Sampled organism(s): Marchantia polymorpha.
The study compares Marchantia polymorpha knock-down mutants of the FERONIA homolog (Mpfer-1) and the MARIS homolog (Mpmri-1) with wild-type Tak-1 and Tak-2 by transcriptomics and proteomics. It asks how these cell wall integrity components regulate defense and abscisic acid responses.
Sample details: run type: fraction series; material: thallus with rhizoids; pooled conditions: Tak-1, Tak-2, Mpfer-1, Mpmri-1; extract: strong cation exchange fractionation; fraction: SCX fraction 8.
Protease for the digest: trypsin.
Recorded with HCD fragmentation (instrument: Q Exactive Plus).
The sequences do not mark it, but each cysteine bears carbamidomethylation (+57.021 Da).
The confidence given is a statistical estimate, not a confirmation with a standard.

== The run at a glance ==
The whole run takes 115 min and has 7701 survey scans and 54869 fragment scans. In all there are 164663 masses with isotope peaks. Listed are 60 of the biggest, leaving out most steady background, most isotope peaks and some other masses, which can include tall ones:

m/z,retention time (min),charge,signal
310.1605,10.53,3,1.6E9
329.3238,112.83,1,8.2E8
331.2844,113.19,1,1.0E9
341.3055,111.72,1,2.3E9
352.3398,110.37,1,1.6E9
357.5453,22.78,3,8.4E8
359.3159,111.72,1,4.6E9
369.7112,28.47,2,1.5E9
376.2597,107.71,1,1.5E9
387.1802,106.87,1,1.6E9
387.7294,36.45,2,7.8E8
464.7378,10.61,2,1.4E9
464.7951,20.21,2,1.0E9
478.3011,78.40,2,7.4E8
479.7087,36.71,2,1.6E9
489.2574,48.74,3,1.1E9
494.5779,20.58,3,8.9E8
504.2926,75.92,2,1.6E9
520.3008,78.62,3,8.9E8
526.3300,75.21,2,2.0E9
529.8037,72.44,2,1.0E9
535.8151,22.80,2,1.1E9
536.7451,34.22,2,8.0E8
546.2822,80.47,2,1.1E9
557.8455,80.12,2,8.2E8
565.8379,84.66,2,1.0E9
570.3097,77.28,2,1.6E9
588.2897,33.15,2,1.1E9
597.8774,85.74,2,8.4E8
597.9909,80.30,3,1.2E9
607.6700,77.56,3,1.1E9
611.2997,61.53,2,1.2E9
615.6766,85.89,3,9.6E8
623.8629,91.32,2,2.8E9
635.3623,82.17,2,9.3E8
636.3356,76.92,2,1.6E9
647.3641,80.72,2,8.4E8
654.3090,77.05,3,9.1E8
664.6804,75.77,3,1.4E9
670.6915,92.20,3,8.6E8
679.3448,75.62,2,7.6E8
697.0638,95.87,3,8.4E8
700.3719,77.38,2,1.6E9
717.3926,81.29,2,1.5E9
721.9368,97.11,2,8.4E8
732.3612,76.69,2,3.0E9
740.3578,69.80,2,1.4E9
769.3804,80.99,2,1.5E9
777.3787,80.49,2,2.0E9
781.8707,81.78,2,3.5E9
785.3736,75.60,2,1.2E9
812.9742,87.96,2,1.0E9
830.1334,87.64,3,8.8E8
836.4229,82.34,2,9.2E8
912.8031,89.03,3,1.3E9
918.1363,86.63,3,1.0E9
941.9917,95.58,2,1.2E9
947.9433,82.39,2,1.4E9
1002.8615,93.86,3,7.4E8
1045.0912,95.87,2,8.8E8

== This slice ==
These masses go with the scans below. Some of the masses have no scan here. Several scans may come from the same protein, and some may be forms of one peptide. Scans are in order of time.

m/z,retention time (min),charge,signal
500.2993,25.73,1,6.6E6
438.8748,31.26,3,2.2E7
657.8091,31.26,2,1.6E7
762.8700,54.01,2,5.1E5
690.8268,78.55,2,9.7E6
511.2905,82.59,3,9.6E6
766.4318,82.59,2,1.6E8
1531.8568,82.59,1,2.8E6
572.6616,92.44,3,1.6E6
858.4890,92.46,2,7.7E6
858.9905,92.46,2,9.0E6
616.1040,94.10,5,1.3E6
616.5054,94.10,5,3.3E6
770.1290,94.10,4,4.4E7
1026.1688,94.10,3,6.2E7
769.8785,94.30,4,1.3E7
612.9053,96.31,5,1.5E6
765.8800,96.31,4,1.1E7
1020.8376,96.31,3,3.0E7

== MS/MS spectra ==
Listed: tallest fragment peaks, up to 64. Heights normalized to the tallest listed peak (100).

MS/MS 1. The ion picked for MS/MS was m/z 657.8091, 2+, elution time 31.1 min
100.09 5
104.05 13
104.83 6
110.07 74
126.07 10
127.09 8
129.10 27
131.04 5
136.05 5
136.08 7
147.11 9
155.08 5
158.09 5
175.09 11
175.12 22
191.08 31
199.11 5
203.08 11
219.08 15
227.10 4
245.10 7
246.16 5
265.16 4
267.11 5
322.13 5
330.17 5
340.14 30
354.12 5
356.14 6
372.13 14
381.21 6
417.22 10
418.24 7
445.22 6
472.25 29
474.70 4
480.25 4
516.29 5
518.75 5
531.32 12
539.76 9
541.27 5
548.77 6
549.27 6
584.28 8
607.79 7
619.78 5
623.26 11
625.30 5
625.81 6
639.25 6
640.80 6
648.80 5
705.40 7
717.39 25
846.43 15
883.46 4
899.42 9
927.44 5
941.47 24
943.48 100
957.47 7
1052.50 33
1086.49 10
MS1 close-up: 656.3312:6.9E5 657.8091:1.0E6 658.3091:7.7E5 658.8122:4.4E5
Peak labels: 175.12 y1 | 246.16 y2 | 418.24 y4 | 531.32 y5 | 717.39 y7 | 846.43 y8 | 943.48 y9 | 472.25 y9++ | 548.77 y10++ | 219.08 b2 | 372.13 b3 | 158.09 y1-NH3 | 330.17 y3-NH3 | 539.76 y10-H2O++ | 155.08 b2-CH4SO | 354.12 b3-H2O | 191.08 a2 | 625.81 parent-CH4SO++ | 648.80 parent-H2O++ | 199.11 int PE-CO | 227.10 int PE | 104.05 M immonium | 110.07 H immonium | 549.27 y10++ iso1
Peptide candidates:
- M(ox)AH(ox)PEGELATAR: 90%
From: (S)-2-hydroxy-acid oxidase (Mp_1g01210, A0AAF6AK88)

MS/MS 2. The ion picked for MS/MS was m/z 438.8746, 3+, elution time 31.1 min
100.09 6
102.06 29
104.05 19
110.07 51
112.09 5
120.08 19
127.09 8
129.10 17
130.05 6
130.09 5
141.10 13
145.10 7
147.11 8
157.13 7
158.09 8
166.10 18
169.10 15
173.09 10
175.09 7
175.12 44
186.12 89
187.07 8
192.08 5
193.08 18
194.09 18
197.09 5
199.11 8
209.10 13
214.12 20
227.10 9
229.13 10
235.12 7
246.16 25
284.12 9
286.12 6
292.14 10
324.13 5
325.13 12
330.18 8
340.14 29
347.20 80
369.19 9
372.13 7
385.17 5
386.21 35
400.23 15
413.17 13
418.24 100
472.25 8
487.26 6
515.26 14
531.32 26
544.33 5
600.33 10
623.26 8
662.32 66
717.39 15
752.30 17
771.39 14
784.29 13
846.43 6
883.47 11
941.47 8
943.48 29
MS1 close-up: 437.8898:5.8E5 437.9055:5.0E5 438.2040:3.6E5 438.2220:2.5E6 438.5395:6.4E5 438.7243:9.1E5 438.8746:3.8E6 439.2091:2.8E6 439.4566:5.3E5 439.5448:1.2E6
The same neutral mass as scan 1, in a different charge state and at about the same time. A modification may sit on another residue here, which would move the fragments between the two sites. Shared peaks include scan 1's y1, y2, y4, y5, y7, y8, y9 and y9++.
Peak labels: 175.12 y1 | 246.16 y2 | 347.20 y3 | 418.24 y4 | 531.32 y5 | 717.39 y7 | 846.43 y8 | 943.48 y9 | 472.25 y9++ | 372.13 b3 | 784.29 b7 | 158.09 y1-NH3 | 229.13 y2-NH3 | 330.18 y3-NH3 | 400.23 y4-H2O | 145.10 int AT-CO | 173.09 int AT | 187.07 int EG | 199.11 int PE-CO | 209.10 int AH | 227.10 int PE | 235.12 int HP | 284.12 int PEG | 413.17 int PEGE | 102.06 E immonium | 104.05 M immonium | 110.07 H immonium | 112.09 R-NH3 immonium
Peptide candidates:
- M(diox)AHPEGELATAR: 80%
From: (S)-2-hydroxy-acid oxidase (Mp_1g01210, A0AAF6AK88), if the peptide is right

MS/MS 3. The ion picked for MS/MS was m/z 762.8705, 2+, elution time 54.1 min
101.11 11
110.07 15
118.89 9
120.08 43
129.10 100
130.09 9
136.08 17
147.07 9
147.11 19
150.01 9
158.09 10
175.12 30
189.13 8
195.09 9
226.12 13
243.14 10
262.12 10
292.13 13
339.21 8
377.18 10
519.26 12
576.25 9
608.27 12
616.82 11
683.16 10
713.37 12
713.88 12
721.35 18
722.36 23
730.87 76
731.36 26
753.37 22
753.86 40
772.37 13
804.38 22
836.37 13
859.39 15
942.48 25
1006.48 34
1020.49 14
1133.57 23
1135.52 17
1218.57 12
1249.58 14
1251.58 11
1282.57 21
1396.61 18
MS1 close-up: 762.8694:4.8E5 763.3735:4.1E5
Peak labels: 147.11 y1 | 608.27 y5 | 721.35 y6 | 836.37 y7 | 1006.48 y9 | 1135.52 y10 | 243.14 b2 | 519.26 b4 | 804.38 b7 | 1249.58 b11 | 129.10 y1-H2O | 130.09 y1-NH3 | 772.37 y7-CH4SO | 942.48 y9-CH4SO | 226.12 b2-NH3 | 101.11 a1 | 730.87 parent-CH4SO++ | 753.86 parent-H2O++ | 120.08 F immonium
Peptide candidates:
- KNFEGLDLGQM(ox)EK: 99%
From: (S)-2-hydroxy-acid oxidase (Mp_1g01210, A0AAF6AK88)

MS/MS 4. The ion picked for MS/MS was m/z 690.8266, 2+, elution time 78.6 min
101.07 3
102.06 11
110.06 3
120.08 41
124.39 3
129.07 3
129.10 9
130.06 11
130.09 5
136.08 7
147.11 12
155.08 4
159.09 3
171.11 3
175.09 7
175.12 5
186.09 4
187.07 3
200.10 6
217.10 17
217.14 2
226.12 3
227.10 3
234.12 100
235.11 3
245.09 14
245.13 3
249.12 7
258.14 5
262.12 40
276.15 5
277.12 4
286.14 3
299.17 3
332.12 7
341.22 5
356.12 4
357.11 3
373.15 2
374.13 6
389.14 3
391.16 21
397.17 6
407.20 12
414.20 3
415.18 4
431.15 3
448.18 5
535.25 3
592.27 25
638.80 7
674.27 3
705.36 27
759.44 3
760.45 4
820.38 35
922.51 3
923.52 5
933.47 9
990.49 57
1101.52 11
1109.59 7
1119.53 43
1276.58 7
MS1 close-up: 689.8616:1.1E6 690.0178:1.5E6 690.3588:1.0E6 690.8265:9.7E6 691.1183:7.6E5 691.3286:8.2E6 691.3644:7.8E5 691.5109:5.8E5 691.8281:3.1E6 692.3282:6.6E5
Peak labels: 147.11 y1 | 276.15 y2 | 407.20 y3 | 535.25 y4 | 592.27 y5 | 705.36 y6 | 820.38 y7 | 933.47 y8 | 990.49 y9 | 1119.53 y10 | 262.12 b2 | 391.16 b3 | 448.18 b4 | 129.10 y1-H2O | 130.09 y1-NH3 | 258.14 y2-H2O | 1101.52 y10-H2O | 245.09 b2-NH3 | 373.15 b3-H2O | 374.13 b3-NH3 | 431.15 b4-NH3 | 234.12 a2 | 171.11 int GL | 186.09 int GQ | 187.07 int EG | 249.12 int FE-CO | 277.12 int FE | 286.14 int GLD | 299.17 int LGQ | 389.14 int QME | 414.20 int DLGQ | 415.18 int EGLD | 101.07 Q immonium | 102.06 E immonium | 120.08 F immonium
Peptide candidates:
- NFEGLDLGQMEK: 99%
From: (S)-2-hydroxy-acid oxidase (Mp_1g01210, A0AAF6AK88)

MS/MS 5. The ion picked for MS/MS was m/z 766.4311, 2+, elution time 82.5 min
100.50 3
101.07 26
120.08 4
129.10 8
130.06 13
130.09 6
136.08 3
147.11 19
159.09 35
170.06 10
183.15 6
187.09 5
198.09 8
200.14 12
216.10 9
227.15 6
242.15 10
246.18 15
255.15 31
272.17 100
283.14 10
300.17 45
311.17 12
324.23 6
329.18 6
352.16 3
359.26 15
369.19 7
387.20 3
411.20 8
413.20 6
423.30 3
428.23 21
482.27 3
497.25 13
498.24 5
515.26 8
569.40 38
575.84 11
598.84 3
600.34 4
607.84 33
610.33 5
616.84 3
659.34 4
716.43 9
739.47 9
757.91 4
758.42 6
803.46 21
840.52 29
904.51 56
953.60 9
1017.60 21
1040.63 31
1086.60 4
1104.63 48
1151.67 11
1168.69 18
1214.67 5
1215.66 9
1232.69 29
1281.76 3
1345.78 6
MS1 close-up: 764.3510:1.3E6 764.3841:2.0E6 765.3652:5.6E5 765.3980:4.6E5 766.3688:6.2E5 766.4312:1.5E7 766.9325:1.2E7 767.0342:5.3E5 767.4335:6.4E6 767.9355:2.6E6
Peak labels: 147.11 y1 | 246.18 y2 | 359.26 y3 | 569.40 y5 | 716.43 y6 | 803.46 y7 | 904.51 y8 | 1017.60 y9 | 1104.63 y10 | 1232.69 y11 | 616.84 y11++ | 1345.78 y12 | 300.17 b2 | 428.23 b3 | 515.26 b4 | 129.10 y1-H2O | 130.09 y1-NH3 | 739.47 y7-CH4SO | 840.52 y8-CH4SO | 953.60 y9-CH4SO | 1040.63 y10-CH4SO | 1168.69 y11-CH4SO | 1214.67 y11-H2O | 1215.66 y11-NH3 | 607.84 y11-H2O++ | 411.20 b3-NH3 | 497.25 b4-H2O | 498.24 b4-NH3 | 610.33 b5-H2O | 272.17 a2 | 757.91 parent-NH3++ | 198.09 int QS-H2O | 216.10 int QS | 242.15 int LQ | 311.17 int LQS-H2O | 324.23 int PIL | 329.18 int LQS | 423.30 int PILV | 101.07 Q immonium | 159.09 W immonium | 758.42 parent-NH3++ iso1
Peptide candidates:
- WLQSITSM(ox)PILVK: 99%
From: (S)-2-hydroxy-acid oxidase (Mp_1g01210, A0AAF6AK88)

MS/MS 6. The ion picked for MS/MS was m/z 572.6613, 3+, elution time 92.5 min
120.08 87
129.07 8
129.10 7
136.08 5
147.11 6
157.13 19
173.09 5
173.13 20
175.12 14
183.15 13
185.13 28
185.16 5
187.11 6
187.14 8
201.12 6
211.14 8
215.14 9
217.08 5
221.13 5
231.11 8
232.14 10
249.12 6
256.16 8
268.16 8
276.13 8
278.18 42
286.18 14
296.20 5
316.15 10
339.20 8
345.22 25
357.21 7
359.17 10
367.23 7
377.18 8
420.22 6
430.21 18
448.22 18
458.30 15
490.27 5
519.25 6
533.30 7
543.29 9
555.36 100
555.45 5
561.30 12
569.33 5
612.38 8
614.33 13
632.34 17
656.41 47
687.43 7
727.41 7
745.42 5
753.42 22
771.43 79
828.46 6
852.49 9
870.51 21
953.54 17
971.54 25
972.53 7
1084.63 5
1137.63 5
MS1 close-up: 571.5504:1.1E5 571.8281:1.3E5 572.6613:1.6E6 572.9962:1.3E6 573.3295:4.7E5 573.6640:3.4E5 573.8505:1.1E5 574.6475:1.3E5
Peak labels: 175.12 y1 | 232.14 y2 | 345.22 y3 | 458.30 y4 | 555.36 y5 | 278.18 y5++ | 656.41 y6 | 771.43 y7 | 870.51 y8 | 971.54 y9 | 1084.63 y10 | 129.07 b2 | 276.13 b3 | 377.18 b4 | 448.22 b5 | 561.30 b6 | 632.34 b7 | 745.42 b8 | 753.42 y7-H2O | 852.49 y8-H2O | 953.54 y9-H2O | 569.33 y11-H2O++ | 359.17 b4-H2O | 430.21 b5-H2O | 543.29 b6-H2O | 614.33 b7-H2O | 727.41 b8-H2O | 828.46 b9-H2O | 420.22 a5 | 533.30 a6 | 157.13 int AI-CO | 173.09 int TA | 173.13 int TV-CO | 183.15 int PI-CO | 185.13 int AI | 187.14 int LT-CO | 201.12 int TV | 211.14 int PI | 215.14 int LT | 217.08 int DT | 221.13 int FT-CO | 231.11 int FT-H2O | 249.12 int FT | 256.16 int AIA | 268.16 int TAI-H2O | 286.18 int TAI | 316.15 int TVD | 357.21 int TAIA | 120.08 F immonium
Peptide candidates:
- AGFTAIALTVDTPILGR: 99%
From: (S)-2-hydroxy-acid oxidase (Mp_1g01210, A0AAF6AK88)

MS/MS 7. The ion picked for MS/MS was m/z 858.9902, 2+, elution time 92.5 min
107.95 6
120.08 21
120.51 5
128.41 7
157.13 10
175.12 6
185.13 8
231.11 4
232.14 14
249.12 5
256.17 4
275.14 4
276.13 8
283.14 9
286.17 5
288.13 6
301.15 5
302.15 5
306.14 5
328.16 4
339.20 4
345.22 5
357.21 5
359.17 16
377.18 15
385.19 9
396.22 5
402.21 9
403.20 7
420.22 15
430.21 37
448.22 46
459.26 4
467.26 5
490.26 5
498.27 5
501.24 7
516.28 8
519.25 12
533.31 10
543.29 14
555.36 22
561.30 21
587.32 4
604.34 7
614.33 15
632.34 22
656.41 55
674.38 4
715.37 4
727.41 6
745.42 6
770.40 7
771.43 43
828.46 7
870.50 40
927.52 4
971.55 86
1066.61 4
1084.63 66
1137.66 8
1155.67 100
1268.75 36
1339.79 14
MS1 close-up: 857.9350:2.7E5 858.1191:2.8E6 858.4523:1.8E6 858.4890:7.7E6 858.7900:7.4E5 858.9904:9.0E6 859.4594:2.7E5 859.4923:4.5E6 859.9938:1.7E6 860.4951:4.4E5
Peak labels: 175.12 y1 | 232.14 y2 | 345.22 y3 | 555.36 y5 | 656.41 y6 | 771.43 y7 | 870.50 y8 | 971.55 y9 | 1084.63 y10 | 1155.67 y11 | 1268.75 y12 | 1339.79 y13 | 276.13 b3 | 377.18 b4 | 448.22 b5 | 561.30 b6 | 632.34 b7 | 745.42 b8 | 1137.66 y11-H2O | 359.17 b4-H2O | 430.21 b5-H2O | 543.29 b6-H2O | 614.33 b7-H2O | 727.41 b8-H2O | 828.46 b9-H2O | 927.52 b10-H2O | 420.22 a5 | 533.31 a6 | 604.34 a7 | 157.13 int AI-CO | 185.13 int AI | 231.11 int FT-H2O | 249.12 int FT | 256.17 int AIA | 286.17 int TAI | 288.13 int GFT-H2O | 306.14 int GFT | 357.21 int TAIA | 120.08 F immonium
Peptide candidates:
- AGFTAIALTVDTPILGR picked at isotope +1: 99%
From: (S)-2-hydroxy-acid oxidase (Mp_1g01210, A0AAF6AK88)

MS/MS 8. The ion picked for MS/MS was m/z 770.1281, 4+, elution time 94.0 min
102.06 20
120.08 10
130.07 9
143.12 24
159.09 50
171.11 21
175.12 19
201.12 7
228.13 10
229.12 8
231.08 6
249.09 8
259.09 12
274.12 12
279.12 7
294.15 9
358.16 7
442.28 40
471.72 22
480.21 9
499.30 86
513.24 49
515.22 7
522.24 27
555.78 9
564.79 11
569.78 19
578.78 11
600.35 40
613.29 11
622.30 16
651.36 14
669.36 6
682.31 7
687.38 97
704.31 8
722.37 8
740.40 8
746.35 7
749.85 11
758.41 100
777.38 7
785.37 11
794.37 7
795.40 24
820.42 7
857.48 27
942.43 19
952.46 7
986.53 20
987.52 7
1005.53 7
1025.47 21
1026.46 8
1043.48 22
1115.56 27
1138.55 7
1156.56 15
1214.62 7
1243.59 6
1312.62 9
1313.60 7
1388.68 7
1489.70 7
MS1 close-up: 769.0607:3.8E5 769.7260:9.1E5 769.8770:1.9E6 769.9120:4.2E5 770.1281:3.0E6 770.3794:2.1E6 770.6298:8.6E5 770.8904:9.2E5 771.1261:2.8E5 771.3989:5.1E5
Peak labels: 175.12 y1 | 442.28 y4 | 499.30 y5 | 600.35 y6 | 687.38 y7 | 758.41 y8 | 857.48 y9 | 986.53 y10 | 1115.56 y11 | 171.11 b2 | 682.31 b7 | 795.40 b8 | 942.43 b9 | 471.72 b9++ | 1043.48 b10 | 522.24 b10++ | 1156.56 b11 | 578.78 b11++ | 1243.59 b12 | 622.30 b12++ | 740.40 y8-H2O | 777.38 b8-H2O | 1025.47 b10-H2O | 513.24 b10-H2O++ | 1138.55 b11-H2O | 569.78 b11-H2O++ | 613.29 b12-H2O++ | 1312.62 b13-H2O | 749.85 b14-H2O++ | 785.37 b15-H2O++ | 143.12 a2 | 201.12 int LS | 229.12 int VE | 231.08 int M(ox)T-H2O | 249.09 int M(ox)T | 259.09 int EE | 274.12 int SW | 358.16 int VEE | 102.06 E immonium | 159.09 W immonium
Peptide candidates:
- AVASHDTIM(ox)TLSSWATSSVEEVASTGPGIR picked at isotope +1: 99%
From: (S)-2-hydroxy-acid oxidase (Mp_1g01210, A0AAF6AK88)

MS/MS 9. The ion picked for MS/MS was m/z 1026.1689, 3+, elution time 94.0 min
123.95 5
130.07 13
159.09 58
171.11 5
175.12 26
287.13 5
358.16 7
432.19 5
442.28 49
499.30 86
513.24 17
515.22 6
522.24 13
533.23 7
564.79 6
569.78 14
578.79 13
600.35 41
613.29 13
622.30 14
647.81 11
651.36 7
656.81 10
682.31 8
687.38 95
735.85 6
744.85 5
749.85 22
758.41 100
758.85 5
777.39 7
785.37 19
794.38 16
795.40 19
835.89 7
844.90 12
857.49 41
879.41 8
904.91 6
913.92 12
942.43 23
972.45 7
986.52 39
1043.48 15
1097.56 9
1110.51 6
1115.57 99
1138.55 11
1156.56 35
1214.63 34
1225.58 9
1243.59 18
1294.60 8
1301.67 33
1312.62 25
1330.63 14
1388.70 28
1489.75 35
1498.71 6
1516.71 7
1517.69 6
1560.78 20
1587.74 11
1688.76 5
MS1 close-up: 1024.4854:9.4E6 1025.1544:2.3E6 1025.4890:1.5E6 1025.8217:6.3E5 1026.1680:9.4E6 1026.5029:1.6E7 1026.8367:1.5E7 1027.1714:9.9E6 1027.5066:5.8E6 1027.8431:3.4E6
Peak labels: 175.12 y1 | 442.28 y4 | 499.30 y5 | 600.35 y6 | 687.38 y7 | 758.41 y8 | 857.49 y9 | 986.52 y10 | 1115.57 y11 | 1214.63 y12 | 1301.67 y13 | 1388.70 y14 | 1489.75 y15 | 1560.78 y16 | 171.11 b2 | 682.31 b7 | 795.40 b8 | 942.43 b9 | 1043.48 b10 | 522.24 b10++ | 1156.56 b11 | 578.79 b11++ | 1243.59 b12 | 622.30 b12++ | 1330.63 b13 | 1516.71 b14 | 758.85 b14++ | 1587.74 b15 | 794.38 b15++ | 844.90 b16++ | 1110.51 b21++ | 1097.56 y11-H2O | 777.39 b8-H2O | 513.24 b10-H2O++ | 1138.55 b11-H2O | 569.78 b11-H2O++ | 1225.58 b12-H2O | 613.29 b12-H2O++ | 1312.62 b13-H2O | 656.81 b13-H2O++ | 749.85 b14-H2O++ | 785.37 b15-H2O++ | 835.89 b16-H2O++ | 879.41 b17-H2O++ | 972.45 b19-H2O++ | 358.16 int VEE | 432.19 int SSWA | 159.09 W immonium
Peptide candidates:
- AVASHDTIM(ox)TLSSWATSSVEEVASTGPGIR: 99%
From: (S)-2-hydroxy-acid oxidase (Mp_1g01210, A0AAF6AK88)

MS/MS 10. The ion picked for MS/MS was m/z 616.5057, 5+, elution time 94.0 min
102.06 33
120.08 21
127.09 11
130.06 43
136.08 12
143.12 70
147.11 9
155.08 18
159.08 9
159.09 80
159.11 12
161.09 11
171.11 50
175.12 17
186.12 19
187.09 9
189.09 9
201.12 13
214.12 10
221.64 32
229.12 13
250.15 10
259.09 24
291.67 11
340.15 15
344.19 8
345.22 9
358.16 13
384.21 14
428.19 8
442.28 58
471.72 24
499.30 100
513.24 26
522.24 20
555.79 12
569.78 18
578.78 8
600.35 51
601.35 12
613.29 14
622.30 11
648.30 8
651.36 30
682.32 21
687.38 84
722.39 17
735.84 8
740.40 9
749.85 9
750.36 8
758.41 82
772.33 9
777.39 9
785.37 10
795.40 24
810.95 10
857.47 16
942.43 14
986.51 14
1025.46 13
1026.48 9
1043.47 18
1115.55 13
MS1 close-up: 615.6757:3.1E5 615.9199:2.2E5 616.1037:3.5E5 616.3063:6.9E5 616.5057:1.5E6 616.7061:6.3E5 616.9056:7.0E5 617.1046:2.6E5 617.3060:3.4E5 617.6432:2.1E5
Peak labels: 175.12 y1 | 345.22 y3 | 442.28 y4 | 221.64 y4++ | 499.30 y5 | 250.15 y5++ | 600.35 y6 | 687.38 y7 | 344.19 y7++ | 758.41 y8 | 857.47 y9 | 171.11 b2 | 682.32 b7 | 795.40 b8 | 942.43 b9 | 471.72 b9++ | 1043.47 b10 | 522.24 b10++ | 578.78 b11++ | 622.30 b12++ | 291.67 y6-H2O++ | 740.40 y8-H2O | 777.39 b8-H2O | 1025.46 b10-H2O | 513.24 b10-H2O++ | 569.78 b11-H2O++ | 613.29 b12-H2O++ | 749.85 b14-H2O++ | 785.37 b15-H2O++ | 143.12 a2 | 127.09 int GP-CO | 155.08 int GP | 159.08 int AS | 161.09 int TS-CO | 189.09 int TS | 201.12 int LS | 229.12 int VE | 259.09 int EE | 340.15 int VEE-H2O | 358.16 int VEE | 102.06 E immonium | 159.09 W immonium
Peptide candidates:
- AVASHDTIM(ox)TLSSWATSSVEEVASTGPGIR picked at isotope +2: 99%
From: (S)-2-hydroxy-acid oxidase (Mp_1g01210, A0AAF6AK88)

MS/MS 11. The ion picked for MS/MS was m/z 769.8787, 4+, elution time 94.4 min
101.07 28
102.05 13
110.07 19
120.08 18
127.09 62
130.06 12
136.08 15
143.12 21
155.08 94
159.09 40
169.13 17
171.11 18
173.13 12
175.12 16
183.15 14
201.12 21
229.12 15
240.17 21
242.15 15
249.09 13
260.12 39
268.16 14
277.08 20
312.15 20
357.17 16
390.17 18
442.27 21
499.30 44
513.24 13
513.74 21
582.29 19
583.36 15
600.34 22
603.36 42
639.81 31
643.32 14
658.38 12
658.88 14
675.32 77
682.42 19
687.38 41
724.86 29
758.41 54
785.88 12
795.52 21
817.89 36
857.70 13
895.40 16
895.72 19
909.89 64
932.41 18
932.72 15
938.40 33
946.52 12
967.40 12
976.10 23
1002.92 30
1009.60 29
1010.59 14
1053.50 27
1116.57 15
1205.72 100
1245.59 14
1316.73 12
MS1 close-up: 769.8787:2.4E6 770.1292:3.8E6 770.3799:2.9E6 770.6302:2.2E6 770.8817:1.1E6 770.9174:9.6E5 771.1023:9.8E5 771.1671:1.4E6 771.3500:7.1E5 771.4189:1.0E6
Same neutral mass as scan 9, at another charge and at about the same time. Shared peaks include that scan's b2, y1, y4, y5, y6, y7 and y8.
Peak labels: 175.12 y1 | 442.27 y4 | 499.30 y5 | 600.34 y6 | 687.38 y7 | 758.41 y8 | 171.11 b2 | 242.15 b3 | 513.24 b10-H2O++ | 143.12 a2 | 102.05 E immonium | 110.07 H immonium | 159.09 W immonium
Peptide candidates:
- AVASHDTIM(ox)TLSSWATSSVEEVASTGPGIR: 90%
From: (S)-2-hydroxy-acid oxidase (Mp_1g01210, A0AAF6AK88)

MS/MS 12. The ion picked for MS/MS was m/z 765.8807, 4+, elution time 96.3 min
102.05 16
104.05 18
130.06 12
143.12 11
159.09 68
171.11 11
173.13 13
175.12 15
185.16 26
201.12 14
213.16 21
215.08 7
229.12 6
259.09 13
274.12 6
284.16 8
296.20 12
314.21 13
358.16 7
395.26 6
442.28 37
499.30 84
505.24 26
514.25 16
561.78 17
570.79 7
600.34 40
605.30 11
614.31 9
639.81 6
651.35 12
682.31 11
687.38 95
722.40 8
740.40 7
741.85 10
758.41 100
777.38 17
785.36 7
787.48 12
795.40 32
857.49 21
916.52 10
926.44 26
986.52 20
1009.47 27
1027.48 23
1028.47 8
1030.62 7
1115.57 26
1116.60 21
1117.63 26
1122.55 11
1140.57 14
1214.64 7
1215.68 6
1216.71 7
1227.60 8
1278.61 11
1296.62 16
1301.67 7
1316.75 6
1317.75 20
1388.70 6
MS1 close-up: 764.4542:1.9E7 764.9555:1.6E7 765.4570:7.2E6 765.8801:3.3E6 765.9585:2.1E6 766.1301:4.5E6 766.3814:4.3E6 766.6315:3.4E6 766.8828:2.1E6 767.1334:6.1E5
Compared with scan 9, this peptide measures about 15.99 Da lighter. The peaks in common include scan 9's y7, y8, y9, y10, y11, y12, y13 and y14. Shifted by that mass, divided by the ion's charge: scan 9's b9 to 926.44, b10 to 1027.48, b10++ to 514.25, b11 to 1140.57, b11++ to 570.79.
Peak labels: 175.12 y1 | 442.28 y4 | 499.30 y5 | 600.34 y6 | 687.38 y7 | 758.41 y8 | 857.49 y9 | 986.52 y10 | 1115.57 y11 | 1214.64 y12 | 1301.67 y13 | 1388.70 y14 | 171.11 b2 | 682.31 b7 | 795.40 b8 | 926.44 b9 | 1027.48 b10 | 514.25 b10++ | 1140.57 b11 | 570.79 b11++ | 1227.60 b12 | 614.31 b12++ | 740.40 y8-H2O | 1009.47 b10-H2O | 505.24 b10-H2O++ | 1122.55 b11-H2O | 561.78 b11-H2O++ | 605.30 b12-H2O++ | 1296.62 b13-H2O | 741.85 b14-H2O++ | 143.12 a2 | 173.13 int LS-CO | 201.12 int LS | 229.12 int VE | 259.09 int EE | 274.12 int SW | 358.16 int VEE | 102.05 E immonium | 104.05 M immonium | 159.09 W immonium
Peptide candidates:
- AVASHDTIMTLSSWATSSVEEVASTGPGIR: 99%
From: (S)-2-hydroxy-acid oxidase (Mp_1g01210, A0AAF6AK88)

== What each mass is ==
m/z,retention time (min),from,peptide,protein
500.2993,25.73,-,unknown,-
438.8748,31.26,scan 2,M(diox)AHPEGELATAR (uncertain),"(S)-2-hydroxy-acid oxidase (A0AAF6AK88), if the peptide is right"
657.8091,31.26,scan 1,M(ox)AH(ox)PEGELATAR,(S)-2-hydroxy-acid oxidase (A0AAF6AK88)
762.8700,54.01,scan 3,KNFEGLDLGQM(ox)EK,(S)-2-hydroxy-acid oxidase (A0AAF6AK88)
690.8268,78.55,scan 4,NFEGLDLGQMEK,(S)-2-hydroxy-acid oxidase (A0AAF6AK88)
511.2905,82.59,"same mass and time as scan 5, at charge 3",WLQSITSM(ox)PILVK,(S)-2-hydroxy-acid oxidase (A0AAF6AK88)
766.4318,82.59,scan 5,WLQSITSM(ox)PILVK,(S)-2-hydroxy-acid oxidase (A0AAF6AK88)
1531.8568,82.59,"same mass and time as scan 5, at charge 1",WLQSITSM(ox)PILVK,(S)-2-hydroxy-acid oxidase (A0AAF6AK88)
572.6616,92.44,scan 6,AGFTAIALTVDTPILGR,(S)-2-hydroxy-acid oxidase (A0AAF6AK88)
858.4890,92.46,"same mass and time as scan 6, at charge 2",AGFTAIALTVDTPILGR,(S)-2-hydroxy-acid oxidase (A0AAF6AK88)
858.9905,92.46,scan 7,AGFTAIALTVDTPILGR picked at isotope +1,(S)-2-hydroxy-acid oxidase (A0AAF6AK88)
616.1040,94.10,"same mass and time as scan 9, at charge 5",AVASHDTIM(ox)TLSSWATSSVEEVASTGPGIR,(S)-2-hydroxy-acid oxidase (A0AAF6AK88)
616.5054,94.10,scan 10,AVASHDTIM(ox)TLSSWATSSVEEVASTGPGIR picked at isotope +2,(S)-2-hydroxy-acid oxidase (A0AAF6AK88)
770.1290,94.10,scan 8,AVASHDTIM(ox)TLSSWATSSVEEVASTGPGIR picked at isotope +1,(S)-2-hydroxy-acid oxidase (A0AAF6AK88)
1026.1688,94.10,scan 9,AVASHDTIM(ox)TLSSWATSSVEEVASTGPGIR,(S)-2-hydroxy-acid oxidase (A0AAF6AK88)
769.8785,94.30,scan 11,AVASHDTIM(ox)TLSSWATSSVEEVASTGPGIR,(S)-2-hydroxy-acid oxidase (A0AAF6AK88)
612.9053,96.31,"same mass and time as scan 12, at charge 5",AVASHDTIMTLSSWATSSVEEVASTGPGIR,(S)-2-hydroxy-acid oxidase (A0AAF6AK88)
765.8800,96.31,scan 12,AVASHDTIMTLSSWATSSVEEVASTGPGIR,(S)-2-hydroxy-acid oxidase (A0AAF6AK88)
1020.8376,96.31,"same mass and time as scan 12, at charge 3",AVASHDTIMTLSSWATSSVEEVASTGPGIR,(S)-2-hydroxy-acid oxidase (A0AAF6AK88)

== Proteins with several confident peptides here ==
- Scans 1, 3, 4, 5, 6, 7, 8, 9, 10, 11 and 12: 6 peptides of (S)-2-hydroxy-acid oxidase (Mp_1g01210, A0AAF6AK88). These scans cover residues 88-129, 152-168, 186-198 and 223-235 of its 378 residues. Scan 2 may belong here too.